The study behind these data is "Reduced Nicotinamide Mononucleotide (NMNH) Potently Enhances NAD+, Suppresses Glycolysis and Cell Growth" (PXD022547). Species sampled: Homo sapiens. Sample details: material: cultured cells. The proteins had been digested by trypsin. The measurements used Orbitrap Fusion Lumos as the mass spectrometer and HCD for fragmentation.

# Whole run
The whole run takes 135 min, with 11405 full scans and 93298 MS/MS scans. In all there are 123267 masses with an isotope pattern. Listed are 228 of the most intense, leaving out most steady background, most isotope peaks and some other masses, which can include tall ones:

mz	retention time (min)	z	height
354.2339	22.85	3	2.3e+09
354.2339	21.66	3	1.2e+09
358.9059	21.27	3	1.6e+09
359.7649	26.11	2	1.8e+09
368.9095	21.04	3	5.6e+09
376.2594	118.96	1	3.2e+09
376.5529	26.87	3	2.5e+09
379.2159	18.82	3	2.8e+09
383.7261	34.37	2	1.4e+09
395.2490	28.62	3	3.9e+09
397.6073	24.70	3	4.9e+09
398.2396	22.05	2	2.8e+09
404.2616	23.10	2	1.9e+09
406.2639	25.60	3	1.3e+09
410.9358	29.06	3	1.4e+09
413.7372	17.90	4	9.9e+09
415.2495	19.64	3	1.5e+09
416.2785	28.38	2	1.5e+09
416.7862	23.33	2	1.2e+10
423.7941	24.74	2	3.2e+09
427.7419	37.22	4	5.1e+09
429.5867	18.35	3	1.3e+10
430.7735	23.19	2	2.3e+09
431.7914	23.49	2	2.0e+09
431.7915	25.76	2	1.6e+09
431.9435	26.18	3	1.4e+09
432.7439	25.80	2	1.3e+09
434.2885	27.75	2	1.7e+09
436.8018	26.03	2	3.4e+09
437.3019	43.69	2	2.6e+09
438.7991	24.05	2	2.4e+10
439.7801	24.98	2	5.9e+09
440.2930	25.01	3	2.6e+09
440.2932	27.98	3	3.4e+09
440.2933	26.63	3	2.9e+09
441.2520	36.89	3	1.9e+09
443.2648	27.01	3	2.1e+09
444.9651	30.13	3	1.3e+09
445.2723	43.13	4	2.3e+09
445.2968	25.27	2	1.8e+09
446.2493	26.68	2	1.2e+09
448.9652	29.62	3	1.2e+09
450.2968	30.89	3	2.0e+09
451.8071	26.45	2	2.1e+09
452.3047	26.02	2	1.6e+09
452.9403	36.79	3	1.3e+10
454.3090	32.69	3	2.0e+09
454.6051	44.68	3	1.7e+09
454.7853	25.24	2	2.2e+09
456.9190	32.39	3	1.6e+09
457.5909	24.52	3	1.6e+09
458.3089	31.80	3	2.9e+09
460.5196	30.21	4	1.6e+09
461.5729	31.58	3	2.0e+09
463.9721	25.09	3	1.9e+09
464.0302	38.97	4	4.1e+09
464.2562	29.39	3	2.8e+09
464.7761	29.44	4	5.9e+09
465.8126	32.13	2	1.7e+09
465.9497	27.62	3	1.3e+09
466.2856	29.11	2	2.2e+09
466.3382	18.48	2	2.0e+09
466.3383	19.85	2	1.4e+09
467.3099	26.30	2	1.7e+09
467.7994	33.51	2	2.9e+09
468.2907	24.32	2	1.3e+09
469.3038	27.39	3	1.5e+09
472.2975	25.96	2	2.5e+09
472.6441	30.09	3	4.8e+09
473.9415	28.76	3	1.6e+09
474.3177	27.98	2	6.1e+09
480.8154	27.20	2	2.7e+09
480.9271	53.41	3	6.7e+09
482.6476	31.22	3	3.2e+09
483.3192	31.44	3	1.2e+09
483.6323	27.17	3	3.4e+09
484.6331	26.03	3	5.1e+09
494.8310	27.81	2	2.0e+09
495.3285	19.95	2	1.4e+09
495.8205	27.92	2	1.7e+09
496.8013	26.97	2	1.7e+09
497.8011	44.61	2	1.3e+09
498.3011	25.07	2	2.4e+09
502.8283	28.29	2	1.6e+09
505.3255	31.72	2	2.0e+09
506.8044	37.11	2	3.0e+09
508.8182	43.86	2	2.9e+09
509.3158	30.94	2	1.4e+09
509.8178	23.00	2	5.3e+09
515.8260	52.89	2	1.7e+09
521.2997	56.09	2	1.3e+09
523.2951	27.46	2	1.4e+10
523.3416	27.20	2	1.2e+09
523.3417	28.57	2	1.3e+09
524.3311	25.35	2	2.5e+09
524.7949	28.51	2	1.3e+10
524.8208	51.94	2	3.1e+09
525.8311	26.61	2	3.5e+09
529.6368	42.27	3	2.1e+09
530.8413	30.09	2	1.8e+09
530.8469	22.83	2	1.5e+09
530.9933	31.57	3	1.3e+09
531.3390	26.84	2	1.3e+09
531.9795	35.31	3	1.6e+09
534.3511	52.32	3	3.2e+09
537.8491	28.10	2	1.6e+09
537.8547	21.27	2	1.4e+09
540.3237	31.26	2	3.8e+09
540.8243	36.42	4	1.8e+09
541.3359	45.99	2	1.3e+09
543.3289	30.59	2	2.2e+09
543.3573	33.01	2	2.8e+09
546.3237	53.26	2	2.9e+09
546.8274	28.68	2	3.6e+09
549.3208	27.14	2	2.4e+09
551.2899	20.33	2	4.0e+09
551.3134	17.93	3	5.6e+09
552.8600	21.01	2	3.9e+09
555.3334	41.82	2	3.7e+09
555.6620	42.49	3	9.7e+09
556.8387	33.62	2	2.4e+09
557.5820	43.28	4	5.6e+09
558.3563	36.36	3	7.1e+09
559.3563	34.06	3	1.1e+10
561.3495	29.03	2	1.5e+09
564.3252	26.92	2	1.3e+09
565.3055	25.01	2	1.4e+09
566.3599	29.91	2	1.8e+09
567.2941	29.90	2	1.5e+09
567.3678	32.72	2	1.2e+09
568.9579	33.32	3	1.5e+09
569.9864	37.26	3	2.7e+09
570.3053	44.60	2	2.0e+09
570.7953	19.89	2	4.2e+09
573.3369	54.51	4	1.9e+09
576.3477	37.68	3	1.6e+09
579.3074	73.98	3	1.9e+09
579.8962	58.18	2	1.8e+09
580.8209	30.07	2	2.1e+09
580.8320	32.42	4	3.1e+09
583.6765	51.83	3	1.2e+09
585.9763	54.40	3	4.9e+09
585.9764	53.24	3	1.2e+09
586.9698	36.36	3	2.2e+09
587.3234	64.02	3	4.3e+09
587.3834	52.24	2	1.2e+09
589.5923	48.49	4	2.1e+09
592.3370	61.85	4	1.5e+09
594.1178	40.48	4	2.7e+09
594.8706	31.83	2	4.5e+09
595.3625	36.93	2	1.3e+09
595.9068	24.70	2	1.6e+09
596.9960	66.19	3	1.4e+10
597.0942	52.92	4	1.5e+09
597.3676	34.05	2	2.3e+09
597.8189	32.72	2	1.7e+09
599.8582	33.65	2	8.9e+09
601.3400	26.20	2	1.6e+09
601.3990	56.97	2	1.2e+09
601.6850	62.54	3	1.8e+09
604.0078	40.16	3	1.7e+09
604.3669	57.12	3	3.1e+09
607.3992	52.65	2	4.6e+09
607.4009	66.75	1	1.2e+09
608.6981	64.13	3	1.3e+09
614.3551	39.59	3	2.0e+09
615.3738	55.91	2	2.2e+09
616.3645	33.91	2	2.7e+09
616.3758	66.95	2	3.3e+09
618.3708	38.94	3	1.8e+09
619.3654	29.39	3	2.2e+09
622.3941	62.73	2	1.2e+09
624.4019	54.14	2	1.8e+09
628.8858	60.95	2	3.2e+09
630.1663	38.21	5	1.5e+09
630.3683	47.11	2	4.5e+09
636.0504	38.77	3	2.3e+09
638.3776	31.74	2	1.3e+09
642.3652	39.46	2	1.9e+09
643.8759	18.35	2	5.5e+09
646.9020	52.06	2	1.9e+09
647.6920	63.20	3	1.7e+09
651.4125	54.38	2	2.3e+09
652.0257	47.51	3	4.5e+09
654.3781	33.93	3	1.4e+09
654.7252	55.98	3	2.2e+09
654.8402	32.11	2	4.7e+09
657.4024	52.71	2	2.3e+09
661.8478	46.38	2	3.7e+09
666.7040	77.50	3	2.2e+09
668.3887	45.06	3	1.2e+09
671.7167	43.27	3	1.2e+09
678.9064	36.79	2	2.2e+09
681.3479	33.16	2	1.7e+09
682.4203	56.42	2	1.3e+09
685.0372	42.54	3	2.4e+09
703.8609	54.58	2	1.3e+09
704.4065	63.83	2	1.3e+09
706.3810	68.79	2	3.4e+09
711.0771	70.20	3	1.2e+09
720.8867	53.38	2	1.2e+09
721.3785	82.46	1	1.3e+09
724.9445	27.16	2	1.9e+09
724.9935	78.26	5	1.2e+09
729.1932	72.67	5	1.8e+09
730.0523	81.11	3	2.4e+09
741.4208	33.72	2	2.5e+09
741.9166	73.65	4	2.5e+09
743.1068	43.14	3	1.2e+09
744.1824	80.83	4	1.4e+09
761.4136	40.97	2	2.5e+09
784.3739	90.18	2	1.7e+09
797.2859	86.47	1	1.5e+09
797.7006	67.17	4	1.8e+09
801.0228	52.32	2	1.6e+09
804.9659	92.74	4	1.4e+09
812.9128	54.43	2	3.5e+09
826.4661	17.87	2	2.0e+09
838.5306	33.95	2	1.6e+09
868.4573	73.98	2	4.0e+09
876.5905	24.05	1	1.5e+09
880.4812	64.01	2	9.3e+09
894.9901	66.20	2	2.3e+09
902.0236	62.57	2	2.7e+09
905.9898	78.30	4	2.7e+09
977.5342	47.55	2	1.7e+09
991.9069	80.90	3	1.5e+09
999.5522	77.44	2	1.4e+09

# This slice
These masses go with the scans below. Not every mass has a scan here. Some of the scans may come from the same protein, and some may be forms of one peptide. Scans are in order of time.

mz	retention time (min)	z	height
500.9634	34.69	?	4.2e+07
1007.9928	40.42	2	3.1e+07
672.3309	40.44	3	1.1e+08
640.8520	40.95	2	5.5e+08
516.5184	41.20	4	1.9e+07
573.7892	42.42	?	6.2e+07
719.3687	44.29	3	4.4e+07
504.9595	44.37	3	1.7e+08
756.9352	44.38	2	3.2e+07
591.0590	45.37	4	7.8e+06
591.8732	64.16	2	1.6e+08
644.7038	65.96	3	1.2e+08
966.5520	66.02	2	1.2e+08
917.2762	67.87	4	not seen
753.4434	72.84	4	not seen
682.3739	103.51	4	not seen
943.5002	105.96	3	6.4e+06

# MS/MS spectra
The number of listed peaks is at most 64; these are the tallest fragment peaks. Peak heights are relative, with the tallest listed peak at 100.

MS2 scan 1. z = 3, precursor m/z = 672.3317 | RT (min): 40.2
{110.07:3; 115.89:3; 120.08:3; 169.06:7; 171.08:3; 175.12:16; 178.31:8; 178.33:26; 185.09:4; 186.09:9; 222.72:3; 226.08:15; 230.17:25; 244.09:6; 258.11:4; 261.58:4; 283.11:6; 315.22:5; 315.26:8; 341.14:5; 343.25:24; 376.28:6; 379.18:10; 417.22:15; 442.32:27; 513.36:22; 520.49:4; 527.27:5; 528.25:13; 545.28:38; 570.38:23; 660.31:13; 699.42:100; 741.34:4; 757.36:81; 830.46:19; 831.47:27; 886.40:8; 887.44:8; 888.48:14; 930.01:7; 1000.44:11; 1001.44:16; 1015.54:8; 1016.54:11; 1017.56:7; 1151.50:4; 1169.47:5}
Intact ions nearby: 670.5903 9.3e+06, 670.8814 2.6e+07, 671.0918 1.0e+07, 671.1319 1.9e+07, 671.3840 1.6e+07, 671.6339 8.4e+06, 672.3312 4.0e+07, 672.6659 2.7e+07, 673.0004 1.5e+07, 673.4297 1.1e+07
Identified fragments:
- y1, 175.12
- internal GQ, 186.09
- internal NE-18, 226.08
- intact tag, 230.17
- internal NE, 244.09
- internal AGE, 258.11
- a1, 315.26
- internal NEP, 341.14
- b1, 343.25
- y7(2+), 379.18
- y4, 417.22
- b2, 442.32
- b3, 513.36
- y5-17, 528.25
- y5, 545.28
- b4, 570.38
- y6, 660.31
- b5, 699.42
- y7, 757.36
- b6, 830.46
- y8, 886.40
- y9, 1000.44
- b8, 1015.54
Ranking:
1) (tmt)-LVAGEMGQNEPDQGGQR - 0.99

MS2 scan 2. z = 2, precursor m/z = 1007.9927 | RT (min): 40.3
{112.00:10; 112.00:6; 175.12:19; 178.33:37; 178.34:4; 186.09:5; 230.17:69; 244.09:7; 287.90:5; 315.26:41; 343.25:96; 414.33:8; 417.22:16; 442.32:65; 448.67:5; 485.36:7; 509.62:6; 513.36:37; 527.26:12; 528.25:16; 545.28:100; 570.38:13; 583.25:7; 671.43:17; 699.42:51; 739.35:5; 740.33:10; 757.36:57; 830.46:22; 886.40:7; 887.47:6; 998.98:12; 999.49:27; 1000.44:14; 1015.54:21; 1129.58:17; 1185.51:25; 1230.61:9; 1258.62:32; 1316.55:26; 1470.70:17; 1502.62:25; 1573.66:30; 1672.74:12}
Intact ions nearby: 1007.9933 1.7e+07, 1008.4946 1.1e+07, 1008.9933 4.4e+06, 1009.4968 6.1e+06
Same neutral mass as scan 1, at another charge and at about the same time. Recurring here: that scan's b6, b8, y1, y4, y5, y7, y8 and y9.
Identified fragments:
- y1, 175.12
- internal GQ, 186.09
- intact tag, 230.17
- internal NE, 244.09
- a1, 315.26
- b1, 343.25
- a2, 414.33
- y4, 417.22
- b2, 442.32
- a3, 485.36
- b3, 513.36
- y5-17, 528.25
- y5, 545.28
- b4, 570.38
- a5, 671.43
- b5, 699.42
- y7-18, 739.35
- y7-17, 740.33
- y7, 757.36
- b6, 830.46
- y8, 886.40
- precursor-18(2+), 998.98
- y9, 1000.44
- b8, 1015.54
- b9, 1129.58
- y11, 1185.51
- b10, 1258.62
- y12, 1316.55
- b12, 1470.70
- y14, 1502.62
- y15, 1573.66
- y16, 1672.74
Ranking:
1) (tmt)-LVAGEMGQNEPDQGGQR - 0.99

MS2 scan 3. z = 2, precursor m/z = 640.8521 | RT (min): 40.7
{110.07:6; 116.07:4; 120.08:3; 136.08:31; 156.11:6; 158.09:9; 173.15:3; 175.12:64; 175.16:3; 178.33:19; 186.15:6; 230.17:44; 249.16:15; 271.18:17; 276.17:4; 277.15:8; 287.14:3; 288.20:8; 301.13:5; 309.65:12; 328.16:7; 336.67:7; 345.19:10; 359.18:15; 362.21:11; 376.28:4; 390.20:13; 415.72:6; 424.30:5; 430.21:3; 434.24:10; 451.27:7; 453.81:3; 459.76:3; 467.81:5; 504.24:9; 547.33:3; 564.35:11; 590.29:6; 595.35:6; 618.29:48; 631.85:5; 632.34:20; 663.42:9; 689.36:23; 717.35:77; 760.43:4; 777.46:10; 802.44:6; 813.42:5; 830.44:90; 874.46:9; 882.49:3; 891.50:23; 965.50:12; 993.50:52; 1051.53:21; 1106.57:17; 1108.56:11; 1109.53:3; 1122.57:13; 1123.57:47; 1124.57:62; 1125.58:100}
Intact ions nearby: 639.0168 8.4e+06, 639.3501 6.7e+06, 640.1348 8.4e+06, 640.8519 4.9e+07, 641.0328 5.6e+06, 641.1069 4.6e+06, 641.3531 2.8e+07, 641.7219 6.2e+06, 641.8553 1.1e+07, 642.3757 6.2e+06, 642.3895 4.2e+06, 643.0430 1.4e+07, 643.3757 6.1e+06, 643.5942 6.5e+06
Identified fragments:
- immonium Y, 136.08
- y1-17, 158.09
- y1, 175.12
- intact tag, 230.17
- internal LY-28, 249.16
- y2-17, 271.18
- internal LY, 277.15
- y2, 288.20
- internal NNV, 328.16
- a1, 362.21
- b1, 390.20
- y3-17, 434.24
- y3, 451.27
- b2, 504.24
- y4-17, 547.33
- y4, 564.35
- a3, 590.29
- b3, 618.29
- precursor-18(2+), 631.85
- precursor-17(2+), 632.34
- y5, 663.42
- a4, 689.36
- b4, 717.35
- y6-17, 760.43
- y6, 777.46
- a5, 802.44
- b5-17, 813.42
- b5, 830.44
- y7, 891.50
- a6, 965.50
- b6, 993.50
Ranking:
1) (tmt)-C(cam)NNVLYIR - 0.99

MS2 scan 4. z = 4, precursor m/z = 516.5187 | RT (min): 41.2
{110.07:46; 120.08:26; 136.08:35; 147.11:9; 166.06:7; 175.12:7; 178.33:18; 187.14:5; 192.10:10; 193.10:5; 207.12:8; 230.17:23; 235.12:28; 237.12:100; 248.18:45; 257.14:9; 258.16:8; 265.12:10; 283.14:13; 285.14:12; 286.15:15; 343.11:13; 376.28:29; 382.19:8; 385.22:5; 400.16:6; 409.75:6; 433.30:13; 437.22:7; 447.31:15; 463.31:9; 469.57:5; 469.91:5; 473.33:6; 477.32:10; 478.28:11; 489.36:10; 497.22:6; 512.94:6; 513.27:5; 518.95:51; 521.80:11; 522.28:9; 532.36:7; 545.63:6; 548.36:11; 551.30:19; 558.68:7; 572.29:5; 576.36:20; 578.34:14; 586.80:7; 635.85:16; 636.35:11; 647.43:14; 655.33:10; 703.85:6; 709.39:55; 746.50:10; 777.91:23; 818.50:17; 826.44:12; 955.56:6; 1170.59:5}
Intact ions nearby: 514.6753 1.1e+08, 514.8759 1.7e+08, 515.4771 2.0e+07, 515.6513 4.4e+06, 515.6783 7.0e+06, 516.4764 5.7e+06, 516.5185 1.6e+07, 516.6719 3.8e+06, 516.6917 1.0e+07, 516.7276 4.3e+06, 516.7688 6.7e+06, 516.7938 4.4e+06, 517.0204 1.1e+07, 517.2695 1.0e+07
Identified fragments: none
Ranking: unassigned

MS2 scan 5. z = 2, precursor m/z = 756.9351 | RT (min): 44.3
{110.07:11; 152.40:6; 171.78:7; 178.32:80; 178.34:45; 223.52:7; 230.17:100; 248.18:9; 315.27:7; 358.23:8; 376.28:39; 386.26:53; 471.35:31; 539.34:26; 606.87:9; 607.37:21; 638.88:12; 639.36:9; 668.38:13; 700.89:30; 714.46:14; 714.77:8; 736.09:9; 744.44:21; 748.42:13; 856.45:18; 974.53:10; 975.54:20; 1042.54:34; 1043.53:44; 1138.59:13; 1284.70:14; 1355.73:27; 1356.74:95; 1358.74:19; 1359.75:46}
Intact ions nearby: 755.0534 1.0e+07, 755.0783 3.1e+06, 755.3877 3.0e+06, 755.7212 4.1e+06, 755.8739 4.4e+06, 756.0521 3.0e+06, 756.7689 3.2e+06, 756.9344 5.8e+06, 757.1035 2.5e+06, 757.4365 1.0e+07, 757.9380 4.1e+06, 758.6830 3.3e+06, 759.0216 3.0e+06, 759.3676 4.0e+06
Identified fragments:
- intact tag, 230.17
- y1, 376.28
- b2, 471.35
- y2, 539.34
- y3, 668.38
- b4, 714.46
- precursor-17(2+), 748.42
- y5, 856.45
- b6, 974.53
- y6, 1042.54
Ranking:
1) LK(tmt)WGMEYK(tmt) - 0.99

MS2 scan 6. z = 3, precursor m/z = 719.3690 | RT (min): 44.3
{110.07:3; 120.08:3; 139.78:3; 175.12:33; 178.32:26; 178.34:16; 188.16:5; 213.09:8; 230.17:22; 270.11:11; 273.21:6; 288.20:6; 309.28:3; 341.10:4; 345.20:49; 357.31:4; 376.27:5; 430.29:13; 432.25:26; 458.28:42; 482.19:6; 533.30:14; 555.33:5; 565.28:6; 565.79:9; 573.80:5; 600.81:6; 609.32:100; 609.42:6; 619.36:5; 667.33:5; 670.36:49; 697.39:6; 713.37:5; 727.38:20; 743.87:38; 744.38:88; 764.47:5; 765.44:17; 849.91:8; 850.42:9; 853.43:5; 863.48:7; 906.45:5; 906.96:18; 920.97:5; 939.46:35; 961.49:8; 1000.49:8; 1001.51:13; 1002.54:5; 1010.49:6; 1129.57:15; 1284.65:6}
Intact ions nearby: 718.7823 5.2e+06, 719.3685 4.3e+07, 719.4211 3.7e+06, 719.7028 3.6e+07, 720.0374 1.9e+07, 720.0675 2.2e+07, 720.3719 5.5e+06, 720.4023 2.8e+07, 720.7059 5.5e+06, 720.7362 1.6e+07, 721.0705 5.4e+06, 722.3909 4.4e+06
Identified fragments:
- y1, 175.12
- internal PD, 213.09
- intact tag, 230.17
- internal PDG, 270.11
- y2, 288.20
- b1, 345.20
- a2, 430.29
- y6(2+), 432.25
- b2, 458.28
- internal PDGPD, 482.19
- b3, 555.33
- y9-17(2+), 565.28
- y9(2+), 573.80
- y10-17(2+), 600.81
- y10(2+), 609.32
- b4, 670.36
- precursor-18(3+), 713.37
- b5, 727.38
- y13(2+), 743.87
- y15(2+), 849.91
- b14(2+), 853.43
- y6, 863.48
- y16(2+), 906.45
- b7, 939.46
- y7-17, 961.49
- b8, 1010.49
- y9-17, 1129.57
Ranking:
1) (tmt)-DLPDGPDAPADRQQYLR - 0.99

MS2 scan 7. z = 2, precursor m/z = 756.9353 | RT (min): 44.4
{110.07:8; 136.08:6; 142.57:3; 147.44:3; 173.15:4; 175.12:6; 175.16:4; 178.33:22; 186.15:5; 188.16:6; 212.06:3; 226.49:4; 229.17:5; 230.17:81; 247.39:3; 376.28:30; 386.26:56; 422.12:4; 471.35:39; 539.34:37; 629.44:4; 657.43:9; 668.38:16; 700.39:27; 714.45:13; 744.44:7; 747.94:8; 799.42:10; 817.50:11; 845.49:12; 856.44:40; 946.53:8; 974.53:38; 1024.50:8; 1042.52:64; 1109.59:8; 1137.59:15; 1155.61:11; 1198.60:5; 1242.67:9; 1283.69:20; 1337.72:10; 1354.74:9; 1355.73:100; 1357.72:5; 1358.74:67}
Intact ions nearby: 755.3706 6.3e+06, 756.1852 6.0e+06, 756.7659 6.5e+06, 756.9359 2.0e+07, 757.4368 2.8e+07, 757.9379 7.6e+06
The same precursor as scan 5 and at about the same time. Shared peaks include scan 5's b2, b4, b6, y1, y2, y3, y5 and y6.
Identified fragments:
- immonium Y, 136.08
- intact tag, 230.17
- y1, 376.28
- b2, 471.35
- y2, 539.34
- b3, 657.43
- y3, 668.38
- y7(2+), 700.39
- b4, 714.45
- y4, 799.42
- a5, 817.50
- b5, 845.49
- y5, 856.44
- a6, 946.53
- b6, 974.53
- y6-18, 1024.50
- y6, 1042.52
- b7, 1137.59
Ranking:
1) LK(tmt)WGMEYK(tmt) - 0.99

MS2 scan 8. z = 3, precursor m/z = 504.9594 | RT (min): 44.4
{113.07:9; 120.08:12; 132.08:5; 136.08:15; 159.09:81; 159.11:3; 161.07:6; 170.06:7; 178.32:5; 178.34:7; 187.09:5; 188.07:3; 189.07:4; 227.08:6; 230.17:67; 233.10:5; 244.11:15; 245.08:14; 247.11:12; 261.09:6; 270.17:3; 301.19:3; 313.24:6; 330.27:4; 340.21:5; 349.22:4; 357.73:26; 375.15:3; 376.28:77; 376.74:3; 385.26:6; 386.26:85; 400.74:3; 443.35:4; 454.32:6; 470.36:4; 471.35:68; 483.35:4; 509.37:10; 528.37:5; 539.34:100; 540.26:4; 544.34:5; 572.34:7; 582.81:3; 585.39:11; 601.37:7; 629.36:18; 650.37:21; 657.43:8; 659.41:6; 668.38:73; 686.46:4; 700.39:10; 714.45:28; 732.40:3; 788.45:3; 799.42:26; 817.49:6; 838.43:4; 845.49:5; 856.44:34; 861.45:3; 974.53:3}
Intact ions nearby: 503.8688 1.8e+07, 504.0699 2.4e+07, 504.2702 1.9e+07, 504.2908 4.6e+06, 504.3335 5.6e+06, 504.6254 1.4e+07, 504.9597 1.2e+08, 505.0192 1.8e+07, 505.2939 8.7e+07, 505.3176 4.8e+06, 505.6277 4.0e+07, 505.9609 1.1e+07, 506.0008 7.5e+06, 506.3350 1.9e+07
The same neutral mass as scan 7, at another charge and at about the same time. The peaks in common include scan 7's b5, b6, y1, y2, y3, y4, y5 and y7(2+).
Identified fragments:
- immonium Y, 136.08
- immonium W, 159.09
- internal GM-28, 161.07
- internal GM, 189.07
- intact tag, 230.17
- internal ME-28, 233.10
- internal WG, 244.11
- internal ME, 261.09
- y2(2+), 270.17
- b4-17(2+), 349.22
- b4(2+), 357.73
- internal WGM, 375.15
- y1, 376.28
- a2, 443.35
- b2-17, 454.32
- b2, 471.35
- y2, 539.34
- internal K(tmt)W, 544.34
- internal K(tmt)WG, 601.37
- y3-18, 650.37
- b3, 657.43
- y3, 668.38
- a4, 686.46
- y7(2+), 700.39
- b4, 714.45
- internal K(tmt)WGM, 732.40
- y4, 799.42
- a5, 817.49
- y5-18, 838.43
- b5, 845.49
- y5, 856.44
- b6, 974.53
Ranking:
1) LK(tmt)WGMEYK(tmt) - 0.99

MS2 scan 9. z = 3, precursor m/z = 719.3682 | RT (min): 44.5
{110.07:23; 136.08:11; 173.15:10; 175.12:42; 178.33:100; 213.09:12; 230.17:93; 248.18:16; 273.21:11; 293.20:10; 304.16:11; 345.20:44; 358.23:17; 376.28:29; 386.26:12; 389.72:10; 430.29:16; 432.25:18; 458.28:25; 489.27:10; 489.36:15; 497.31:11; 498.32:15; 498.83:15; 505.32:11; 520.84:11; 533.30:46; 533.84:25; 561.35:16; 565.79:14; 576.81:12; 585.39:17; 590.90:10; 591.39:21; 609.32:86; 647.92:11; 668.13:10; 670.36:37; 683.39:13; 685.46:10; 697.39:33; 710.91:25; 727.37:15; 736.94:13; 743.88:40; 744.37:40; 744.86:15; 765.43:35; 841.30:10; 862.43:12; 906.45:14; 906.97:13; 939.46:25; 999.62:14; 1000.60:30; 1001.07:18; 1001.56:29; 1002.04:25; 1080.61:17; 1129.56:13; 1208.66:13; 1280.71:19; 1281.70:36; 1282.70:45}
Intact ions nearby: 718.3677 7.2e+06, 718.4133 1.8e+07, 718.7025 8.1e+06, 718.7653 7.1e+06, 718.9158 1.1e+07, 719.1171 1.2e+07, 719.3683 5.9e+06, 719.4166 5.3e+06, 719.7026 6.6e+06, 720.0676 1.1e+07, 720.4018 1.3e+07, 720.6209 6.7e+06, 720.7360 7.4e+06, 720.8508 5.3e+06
Same precursor as scan 6 and at about the same time. Recurring here: scan 6's b4, b5, b7, y1, y6(2+), y10(2+), y13(2+) and y16(2+).
Identified fragments:
- immonium Y, 136.08
- y1, 175.12
- intact tag, 230.17
- b1, 345.20
- a2, 430.29
- y6(2+), 432.25
- b2, 458.28
- y10(2+), 609.32
- b4, 670.36
- b5, 727.37
- y13(2+), 743.88
- y13(2+) iso1, 744.37
- y16(2+), 906.45
- b7, 939.46
- y9-17, 1129.56
Ranking:
1) (tmt)-DLPDGPDAPADRQQYLR - 0.90

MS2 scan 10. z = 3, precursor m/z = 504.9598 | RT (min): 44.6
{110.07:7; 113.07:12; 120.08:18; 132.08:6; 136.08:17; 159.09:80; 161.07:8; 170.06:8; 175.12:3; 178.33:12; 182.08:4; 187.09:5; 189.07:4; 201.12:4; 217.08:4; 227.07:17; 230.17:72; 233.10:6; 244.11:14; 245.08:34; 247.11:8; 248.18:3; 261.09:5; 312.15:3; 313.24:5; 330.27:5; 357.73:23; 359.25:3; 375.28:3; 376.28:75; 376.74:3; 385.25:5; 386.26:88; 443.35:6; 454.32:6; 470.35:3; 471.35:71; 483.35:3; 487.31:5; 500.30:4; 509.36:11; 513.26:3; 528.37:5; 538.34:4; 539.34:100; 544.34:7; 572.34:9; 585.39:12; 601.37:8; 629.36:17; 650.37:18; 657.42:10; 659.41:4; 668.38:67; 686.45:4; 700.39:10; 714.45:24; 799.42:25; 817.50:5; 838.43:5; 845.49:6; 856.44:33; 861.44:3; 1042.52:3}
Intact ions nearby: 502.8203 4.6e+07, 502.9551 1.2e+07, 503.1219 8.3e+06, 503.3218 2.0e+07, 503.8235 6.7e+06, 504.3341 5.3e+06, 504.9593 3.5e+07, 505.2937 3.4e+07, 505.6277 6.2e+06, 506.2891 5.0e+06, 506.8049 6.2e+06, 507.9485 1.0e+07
Same precursor as scan 8 and at about the same time. Shared peaks include scan 8's b4(2+), b5, y1, y2, y3, y4, y5 and y7(2+).
Identified fragments:
- immonium Y, 136.08
- immonium W, 159.09
- internal GM-28, 161.07
- internal GM, 189.07
- intact tag, 230.17
- internal ME-28, 233.10
- internal WG, 244.11
- internal ME, 261.09
- b4(2+), 357.73
- y1-17, 359.25
- y1, 376.28
- a2, 443.35
- b2-17, 454.32
- b2, 471.35
- y6-17(2+), 513.26
- y2, 539.34
- internal K(tmt)W, 544.34
- internal K(tmt)WG, 601.37
- y3-18, 650.37
- b3, 657.42
- y3, 668.38
- y7(2+), 700.39
- b4, 714.45
- y4, 799.42
- a5, 817.50
- y5-18, 838.43
- b5, 845.49
- y5, 856.44
- y6, 1042.52
Ranking:
1) LK(tmt)WGMEYK(tmt) - 0.99

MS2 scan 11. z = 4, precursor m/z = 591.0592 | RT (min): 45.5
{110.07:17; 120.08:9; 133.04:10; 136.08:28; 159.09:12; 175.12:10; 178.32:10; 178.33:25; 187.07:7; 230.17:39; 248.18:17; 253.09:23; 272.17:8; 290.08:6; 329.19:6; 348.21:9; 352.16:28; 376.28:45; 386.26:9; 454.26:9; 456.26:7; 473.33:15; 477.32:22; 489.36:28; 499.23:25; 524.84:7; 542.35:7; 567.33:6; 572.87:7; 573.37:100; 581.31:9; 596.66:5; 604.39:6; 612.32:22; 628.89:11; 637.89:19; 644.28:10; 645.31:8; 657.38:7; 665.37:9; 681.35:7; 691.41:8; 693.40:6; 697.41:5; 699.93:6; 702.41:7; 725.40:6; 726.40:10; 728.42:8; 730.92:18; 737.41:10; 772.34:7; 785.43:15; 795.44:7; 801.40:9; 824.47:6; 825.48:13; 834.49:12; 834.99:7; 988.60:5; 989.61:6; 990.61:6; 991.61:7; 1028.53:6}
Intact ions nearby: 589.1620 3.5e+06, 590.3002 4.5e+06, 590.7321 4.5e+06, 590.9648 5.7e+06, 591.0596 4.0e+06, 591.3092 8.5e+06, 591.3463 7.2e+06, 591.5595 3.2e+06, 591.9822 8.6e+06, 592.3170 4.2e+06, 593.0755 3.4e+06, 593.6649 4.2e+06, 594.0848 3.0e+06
Identified fragments:
- immonium H, 110.07
- immonium F, 120.08
- immonium C(cam), 133.04
- internal EG, 187.07
- intact tag, 230.17
- b2, 253.09
- internal C(cam)E, 290.08
- b3, 352.16
- y1, 376.28
- y2, 489.36
- b4, 499.23
- y5(2+), 524.84
- internal PK(tmt)S, 542.35
- y6(2+), 573.37
- y3, 604.39
- b5, 612.32
- y7-18(2+), 628.89
- y7(2+), 637.89
- internal PK(tmt)SD, 657.38
- y4, 691.41
- y8-18(2+), 693.40
- y8(2+), 702.41
- y9(2+), 730.92
- b6, 772.34
- y10(2+), 795.44
Ranking:
1) DHVFLC(cam)EGEEPK(tmt)SDLK(tmt) - 0.99

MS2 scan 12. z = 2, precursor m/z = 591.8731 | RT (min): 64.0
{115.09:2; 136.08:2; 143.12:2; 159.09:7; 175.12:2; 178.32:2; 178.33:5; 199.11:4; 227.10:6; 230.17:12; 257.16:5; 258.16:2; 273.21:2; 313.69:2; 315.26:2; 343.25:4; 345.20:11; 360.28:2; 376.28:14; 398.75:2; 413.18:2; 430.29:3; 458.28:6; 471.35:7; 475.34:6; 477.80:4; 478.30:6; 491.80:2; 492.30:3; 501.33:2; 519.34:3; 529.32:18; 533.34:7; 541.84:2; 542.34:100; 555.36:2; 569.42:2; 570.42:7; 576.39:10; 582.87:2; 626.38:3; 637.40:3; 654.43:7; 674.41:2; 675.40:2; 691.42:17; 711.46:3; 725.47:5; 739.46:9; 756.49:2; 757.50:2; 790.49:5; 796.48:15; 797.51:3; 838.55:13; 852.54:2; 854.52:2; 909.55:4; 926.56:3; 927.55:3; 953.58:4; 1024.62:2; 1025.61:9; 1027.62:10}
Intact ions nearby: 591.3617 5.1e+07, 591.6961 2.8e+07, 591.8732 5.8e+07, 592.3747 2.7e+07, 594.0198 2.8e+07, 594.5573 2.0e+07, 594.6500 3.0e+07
Identified fragments:
- intact tag, 230.17
- y2-17, 257.16
- b1, 345.20
- a2, 430.29
- b2, 458.28
- a3, 501.33
- b3, 529.32
- b8(2+), 533.34
- precursor-18(2+), 582.87
- y6-17, 637.40
- y6, 654.43
- y7, 725.47
- b6, 796.48
- y8, 838.55
- b7, 909.55
Ranking:
1) (tmt)-DLAPIGIRV - 0.99

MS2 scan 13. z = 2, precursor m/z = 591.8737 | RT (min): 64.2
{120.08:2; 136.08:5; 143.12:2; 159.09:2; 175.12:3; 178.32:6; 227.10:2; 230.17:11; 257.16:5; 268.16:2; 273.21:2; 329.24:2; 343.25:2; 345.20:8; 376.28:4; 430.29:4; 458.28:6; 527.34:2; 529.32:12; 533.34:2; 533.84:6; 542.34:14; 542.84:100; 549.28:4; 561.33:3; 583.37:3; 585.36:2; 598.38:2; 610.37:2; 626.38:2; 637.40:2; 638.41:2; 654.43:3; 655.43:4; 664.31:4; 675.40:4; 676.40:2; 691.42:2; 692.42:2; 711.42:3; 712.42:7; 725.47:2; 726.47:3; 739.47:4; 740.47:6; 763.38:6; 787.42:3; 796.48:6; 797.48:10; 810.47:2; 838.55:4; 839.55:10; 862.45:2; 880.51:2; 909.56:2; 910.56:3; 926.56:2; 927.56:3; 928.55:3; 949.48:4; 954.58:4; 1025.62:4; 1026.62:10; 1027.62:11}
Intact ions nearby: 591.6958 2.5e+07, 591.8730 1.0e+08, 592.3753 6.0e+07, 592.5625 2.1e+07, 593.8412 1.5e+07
Same precursor as scan 12 and at about the same time. The peaks in common include scan 12's b2, b3, b6, b7, b8(2+), y6, y7 and y8.
Identified fragments:
- intact tag, 230.17
- y2-17, 257.16
- b1, 345.20
- a2, 430.29
- b2, 458.28
- b3, 529.32
- b8(2+), 533.34
- a4, 598.38
- b4, 626.38
- y6-17, 637.40
- y6, 654.43
- y7, 725.47
- b6, 796.48
- y8, 838.55
- b7, 909.56
Ranking:
1) (tmt)-DLAPIGIRV - 0.99

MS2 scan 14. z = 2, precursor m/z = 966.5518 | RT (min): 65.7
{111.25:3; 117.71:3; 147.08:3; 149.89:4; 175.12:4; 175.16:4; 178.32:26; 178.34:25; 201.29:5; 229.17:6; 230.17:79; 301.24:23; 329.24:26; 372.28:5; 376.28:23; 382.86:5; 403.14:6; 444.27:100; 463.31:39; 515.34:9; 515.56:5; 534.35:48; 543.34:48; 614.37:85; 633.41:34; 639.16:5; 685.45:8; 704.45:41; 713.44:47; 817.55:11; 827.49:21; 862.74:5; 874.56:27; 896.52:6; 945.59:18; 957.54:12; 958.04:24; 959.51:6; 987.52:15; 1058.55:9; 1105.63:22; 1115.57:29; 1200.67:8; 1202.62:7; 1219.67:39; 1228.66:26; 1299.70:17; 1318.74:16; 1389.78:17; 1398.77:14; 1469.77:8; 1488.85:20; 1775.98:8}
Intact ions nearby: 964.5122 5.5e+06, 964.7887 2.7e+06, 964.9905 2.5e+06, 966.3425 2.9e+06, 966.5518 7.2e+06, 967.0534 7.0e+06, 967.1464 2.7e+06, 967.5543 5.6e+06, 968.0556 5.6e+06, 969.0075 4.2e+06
Identified fragments:
- intact tag, 230.17
- a1, 301.24
- b1, 329.24
- y1, 376.28
- internal NC(cam)AG, 403.14
- b2, 444.27
- y2, 463.31
- a3, 515.34
- y3, 534.35
- b3, 543.34
- b4, 614.37
- y4, 633.41
- a5, 685.45
- y5, 704.45
- b5, 713.44
- y6, 817.55
- b6, 827.49
- y7, 874.56
- y8, 945.59
- precursor-17(2+), 958.04
- b7, 987.52
- b8, 1058.55
- y9, 1105.63
- b9, 1115.57
- a10, 1200.67
- y10, 1219.67
- b10, 1228.66
- b11, 1299.70
- y11, 1318.74
- y12, 1389.78
- b12, 1398.77
- y13, 1488.85
Ranking:
1) (tmt)-VDVAVNC(cam)AGIAVASK(tmt) - 0.99

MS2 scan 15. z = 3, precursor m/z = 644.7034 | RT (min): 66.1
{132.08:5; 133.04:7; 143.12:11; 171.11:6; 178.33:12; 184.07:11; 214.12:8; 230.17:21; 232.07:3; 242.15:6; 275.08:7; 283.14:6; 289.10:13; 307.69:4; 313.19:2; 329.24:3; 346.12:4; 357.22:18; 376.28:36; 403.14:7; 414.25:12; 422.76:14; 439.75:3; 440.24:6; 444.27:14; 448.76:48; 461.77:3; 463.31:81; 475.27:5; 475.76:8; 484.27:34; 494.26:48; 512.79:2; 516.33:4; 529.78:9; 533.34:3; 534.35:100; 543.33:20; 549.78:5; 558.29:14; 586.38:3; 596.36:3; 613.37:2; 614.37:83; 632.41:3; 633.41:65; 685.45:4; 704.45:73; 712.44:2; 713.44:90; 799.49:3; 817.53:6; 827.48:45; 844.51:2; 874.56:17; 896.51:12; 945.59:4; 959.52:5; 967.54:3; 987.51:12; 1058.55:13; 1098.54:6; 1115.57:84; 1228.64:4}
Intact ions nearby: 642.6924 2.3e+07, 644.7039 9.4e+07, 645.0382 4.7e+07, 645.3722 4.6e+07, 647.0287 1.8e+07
Same neutral mass as scan 14, at another charge and at about the same time. The peaks in common include scan 14's y1, y2, y3, y4, y5, y6, y7 and y8.
Identified fragments:
- immonium C(cam), 133.04
- internal VA-28, 143.12
- internal VA, 171.11
- internal VN, 214.12
- intact tag, 230.17
- internal C(cam)A, 232.07
- internal AGI, 242.15
- internal NC(cam), 275.08
- internal C(cam)AG, 289.10
- internal AGIA, 313.19
- b1, 329.24
- internal NC(cam)A, 346.12
- y1, 376.28
- internal NC(cam)AG, 403.14
- b2, 444.27
- y2, 463.31
- y3-18, 516.33
- y3, 534.35
- b3, 543.33
- a4, 586.38
- b4-18, 596.36
- b4, 614.37
- y4, 633.41
- a5, 685.45
- y5, 704.45
- b5, 713.44
- a6, 799.49
- y6, 817.53
- b6, 827.48
- y7, 874.56
- y8, 945.59
- a7, 959.52
- b7, 987.51
- b8, 1058.55
- b9-17, 1098.54
- b9, 1115.57
Ranking:
1) (tmt)-VDVAVNC(cam)AGIAVASK(tmt) - 0.99

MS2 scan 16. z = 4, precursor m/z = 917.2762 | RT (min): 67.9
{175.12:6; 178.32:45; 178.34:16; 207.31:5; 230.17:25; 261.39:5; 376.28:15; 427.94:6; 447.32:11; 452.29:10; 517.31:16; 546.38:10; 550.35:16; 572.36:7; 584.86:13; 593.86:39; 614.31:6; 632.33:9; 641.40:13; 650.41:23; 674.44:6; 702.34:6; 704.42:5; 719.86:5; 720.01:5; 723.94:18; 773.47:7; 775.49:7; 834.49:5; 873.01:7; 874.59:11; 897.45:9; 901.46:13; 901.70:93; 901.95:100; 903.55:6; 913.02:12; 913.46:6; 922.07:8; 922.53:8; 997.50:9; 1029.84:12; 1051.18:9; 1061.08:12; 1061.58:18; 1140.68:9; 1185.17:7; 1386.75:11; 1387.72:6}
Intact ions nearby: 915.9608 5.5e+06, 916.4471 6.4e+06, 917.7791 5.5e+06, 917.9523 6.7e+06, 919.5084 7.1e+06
Identified fragments:
- intact tag, 230.17
- y1, 376.28
- y2, 447.32
- b5(2+), 452.29
- y3, 546.38
- b7(2+), 550.35
- internal DVK(tmt), 572.36
- b8-18(2+), 584.86
- b8(2+), 593.86
- b9-18(2+), 641.40
- b9(2+), 650.41
- y4, 674.44
- b10(2+), 723.94
- b11(2+), 773.47
- y5, 775.49
- precursor-17(4+), 913.02
- y15(2+), 1061.08
- y15(2+) iso1, 1061.58
- b15(2+), 1140.68
- y11, 1386.75
Ranking:
1) (tmt)-K(tmt)ATGSPVSIFVYDVK(tmt)PGAEEQTQVAK(tmt) - 0.90

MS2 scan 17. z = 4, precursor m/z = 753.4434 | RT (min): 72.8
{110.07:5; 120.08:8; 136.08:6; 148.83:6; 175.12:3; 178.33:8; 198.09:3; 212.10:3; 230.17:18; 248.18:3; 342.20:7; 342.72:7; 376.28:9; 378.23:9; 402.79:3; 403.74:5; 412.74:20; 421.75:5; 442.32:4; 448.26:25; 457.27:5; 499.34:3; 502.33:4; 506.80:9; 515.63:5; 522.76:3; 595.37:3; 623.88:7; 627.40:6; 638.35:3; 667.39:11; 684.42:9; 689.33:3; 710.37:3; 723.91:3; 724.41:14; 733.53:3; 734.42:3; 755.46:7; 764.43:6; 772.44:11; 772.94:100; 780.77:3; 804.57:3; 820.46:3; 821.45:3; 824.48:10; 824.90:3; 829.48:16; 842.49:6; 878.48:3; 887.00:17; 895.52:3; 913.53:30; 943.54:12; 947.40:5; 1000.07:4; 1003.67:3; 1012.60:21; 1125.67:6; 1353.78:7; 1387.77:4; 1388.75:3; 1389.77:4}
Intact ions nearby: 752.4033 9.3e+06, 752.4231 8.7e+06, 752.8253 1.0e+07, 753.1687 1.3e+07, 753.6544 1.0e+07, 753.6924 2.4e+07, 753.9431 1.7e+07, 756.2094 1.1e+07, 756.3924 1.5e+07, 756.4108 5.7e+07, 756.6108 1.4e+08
Identified fragments:
- internal PN, 212.10
- intact tag, 230.17
- internal LLD, 342.20
- y1, 376.28
- y3(2+), 402.79
- b2, 442.32
- b3, 499.34
- y5(2+), 502.33
- y11(3+), 515.63
- y7(2+), 595.37
- y8(2+), 623.88
- b4, 627.40
- y9(2+), 667.39
- b5, 684.42
- y10(2+), 724.41
- y2, 733.53
- b6, 755.46
- y11-17(2+), 764.43
- y11(2+), 772.94
- y3, 804.57
- b7-18, 824.48
- y12(2+), 829.48
- b7, 842.49
- y13-17(2+), 878.48
- y13(2+), 887.00
- b8-18, 895.52
- b8, 913.53
- y14(2+), 943.54
- y15(2+), 1000.07
- y5, 1003.67
- b9, 1012.60
- b10, 1125.67
- b12, 1353.78
Ranking:
1) (tmt)-LVGQGASAVLLDLPNSGGEAQAK(tmt)K(tmt) - 0.99

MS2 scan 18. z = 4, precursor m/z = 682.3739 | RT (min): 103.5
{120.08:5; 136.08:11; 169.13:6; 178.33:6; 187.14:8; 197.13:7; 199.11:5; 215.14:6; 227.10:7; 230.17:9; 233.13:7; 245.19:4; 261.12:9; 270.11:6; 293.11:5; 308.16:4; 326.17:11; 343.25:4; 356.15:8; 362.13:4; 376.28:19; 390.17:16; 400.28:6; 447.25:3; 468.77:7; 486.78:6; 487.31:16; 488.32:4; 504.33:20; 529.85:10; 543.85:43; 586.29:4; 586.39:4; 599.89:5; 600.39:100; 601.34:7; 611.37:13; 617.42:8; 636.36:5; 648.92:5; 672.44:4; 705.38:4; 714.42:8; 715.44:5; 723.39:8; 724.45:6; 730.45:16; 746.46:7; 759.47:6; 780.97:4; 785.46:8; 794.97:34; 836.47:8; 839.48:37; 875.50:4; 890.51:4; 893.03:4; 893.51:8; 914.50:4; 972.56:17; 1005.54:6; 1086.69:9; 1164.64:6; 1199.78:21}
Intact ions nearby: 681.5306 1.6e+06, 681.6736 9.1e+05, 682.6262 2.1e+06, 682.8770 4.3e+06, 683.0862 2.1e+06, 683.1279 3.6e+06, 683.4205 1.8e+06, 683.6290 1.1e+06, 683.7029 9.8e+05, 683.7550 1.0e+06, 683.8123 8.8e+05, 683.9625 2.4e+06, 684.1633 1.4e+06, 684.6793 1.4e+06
Identified fragments: none
Ranking: unidentified
Seems to contain ions of: (tmt)-LGPGGLDPVEVYESLPEELQK(tmt) (4+, m/z 682.63): y1 376.28, b2 400.28, y2 504.33, b5 611.37, y3 617.42, y4 746.46, b7 839.48, y5 875.50, y6 972.56, b10 1164.64

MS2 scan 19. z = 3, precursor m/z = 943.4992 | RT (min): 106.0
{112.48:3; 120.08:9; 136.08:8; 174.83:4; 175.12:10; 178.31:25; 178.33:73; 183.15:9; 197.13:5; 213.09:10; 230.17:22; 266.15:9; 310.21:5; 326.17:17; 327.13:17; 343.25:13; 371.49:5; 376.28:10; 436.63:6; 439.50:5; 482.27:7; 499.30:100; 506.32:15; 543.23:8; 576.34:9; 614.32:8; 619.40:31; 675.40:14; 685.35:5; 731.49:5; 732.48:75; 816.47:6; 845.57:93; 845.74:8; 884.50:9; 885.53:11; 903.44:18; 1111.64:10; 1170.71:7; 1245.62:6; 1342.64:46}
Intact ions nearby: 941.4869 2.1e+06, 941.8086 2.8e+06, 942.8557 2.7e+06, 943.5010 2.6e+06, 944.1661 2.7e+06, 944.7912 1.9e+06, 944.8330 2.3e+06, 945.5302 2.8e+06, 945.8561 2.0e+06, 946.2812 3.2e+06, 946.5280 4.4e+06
Identified fragments:
- immonium Y, 136.08
- y1, 175.12
- internal VP, 197.13
- internal PD, 213.09
- intact tag, 230.17
- internal PLD, 326.17
- internal PDN, 327.13
- b1, 343.25
- y4-17, 482.27
- y4, 499.30
- b2, 506.32
- internal PLDC(cam)G, 543.23
- b3, 619.40
- b4, 732.48
- b5, 845.57
- y8, 903.44
- y12, 1342.64
Ranking:
1) (tmt)-LYILLPLDC(cam)GVPDNLSMADPNIR - 0.99

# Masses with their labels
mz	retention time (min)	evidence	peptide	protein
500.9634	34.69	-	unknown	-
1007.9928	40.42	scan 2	(tmt)-LVAGEMGQNEPDQGGQR	HSD17B10
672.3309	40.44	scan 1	(tmt)-LVAGEMGQNEPDQGGQR	HSD17B10
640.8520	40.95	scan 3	(tmt)-C(cam)NNVLYIR	SNRPF
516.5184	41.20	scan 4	unknown	-
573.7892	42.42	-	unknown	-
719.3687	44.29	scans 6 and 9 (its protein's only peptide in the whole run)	(tmt)-DLPDGPDAPADRQQYLR	SNAP29 (rests on one peptide)
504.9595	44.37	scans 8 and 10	LK(tmt)WGMEYK(tmt)	SNRPF
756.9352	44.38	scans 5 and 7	LK(tmt)WGMEYK(tmt)	SNRPF
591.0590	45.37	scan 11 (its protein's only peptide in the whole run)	DHVFLC(cam)EGEEPK(tmt)SDLK(tmt)	JPT2 (rests on one peptide)
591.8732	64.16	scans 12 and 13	(tmt)-DLAPIGIRV	HSD17B10
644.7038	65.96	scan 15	(tmt)-VDVAVNC(cam)AGIAVASK(tmt)	HSD17B10
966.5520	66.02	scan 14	(tmt)-VDVAVNC(cam)AGIAVASK(tmt)	HSD17B10
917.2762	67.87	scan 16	(tmt)-K(tmt)ATGSPVSIFVYDVK(tmt)PGAEEQTQVAK(tmt)	SCYL1
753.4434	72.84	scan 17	(tmt)-LVGQGASAVLLDLPNSGGEAQAK(tmt)K(tmt)	HSD17B10
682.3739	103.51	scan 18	unknown	-
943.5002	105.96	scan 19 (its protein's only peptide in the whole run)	(tmt)-LYILLPLDC(cam)GVPDNLSMADPNIR	STING1 (rests on one peptide)

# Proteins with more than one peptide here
- Scans 1, 2, 12, 13, 14, 15 and 17: 4 peptides of 3-hydroxyacyl-CoA dehydrogenase type-2 (HSD17B10, Q99714). These scans cover residues 30-53, 85-99, 131-147 and 185-193 of its 261 residues.
- Scans 3, 5, 7, 8 and 10: 2 peptides of Small nuclear ribonucleoprotein F (SNRPF, P62306). These scans cover residues 23-30 and 66-73 of its 86 residues.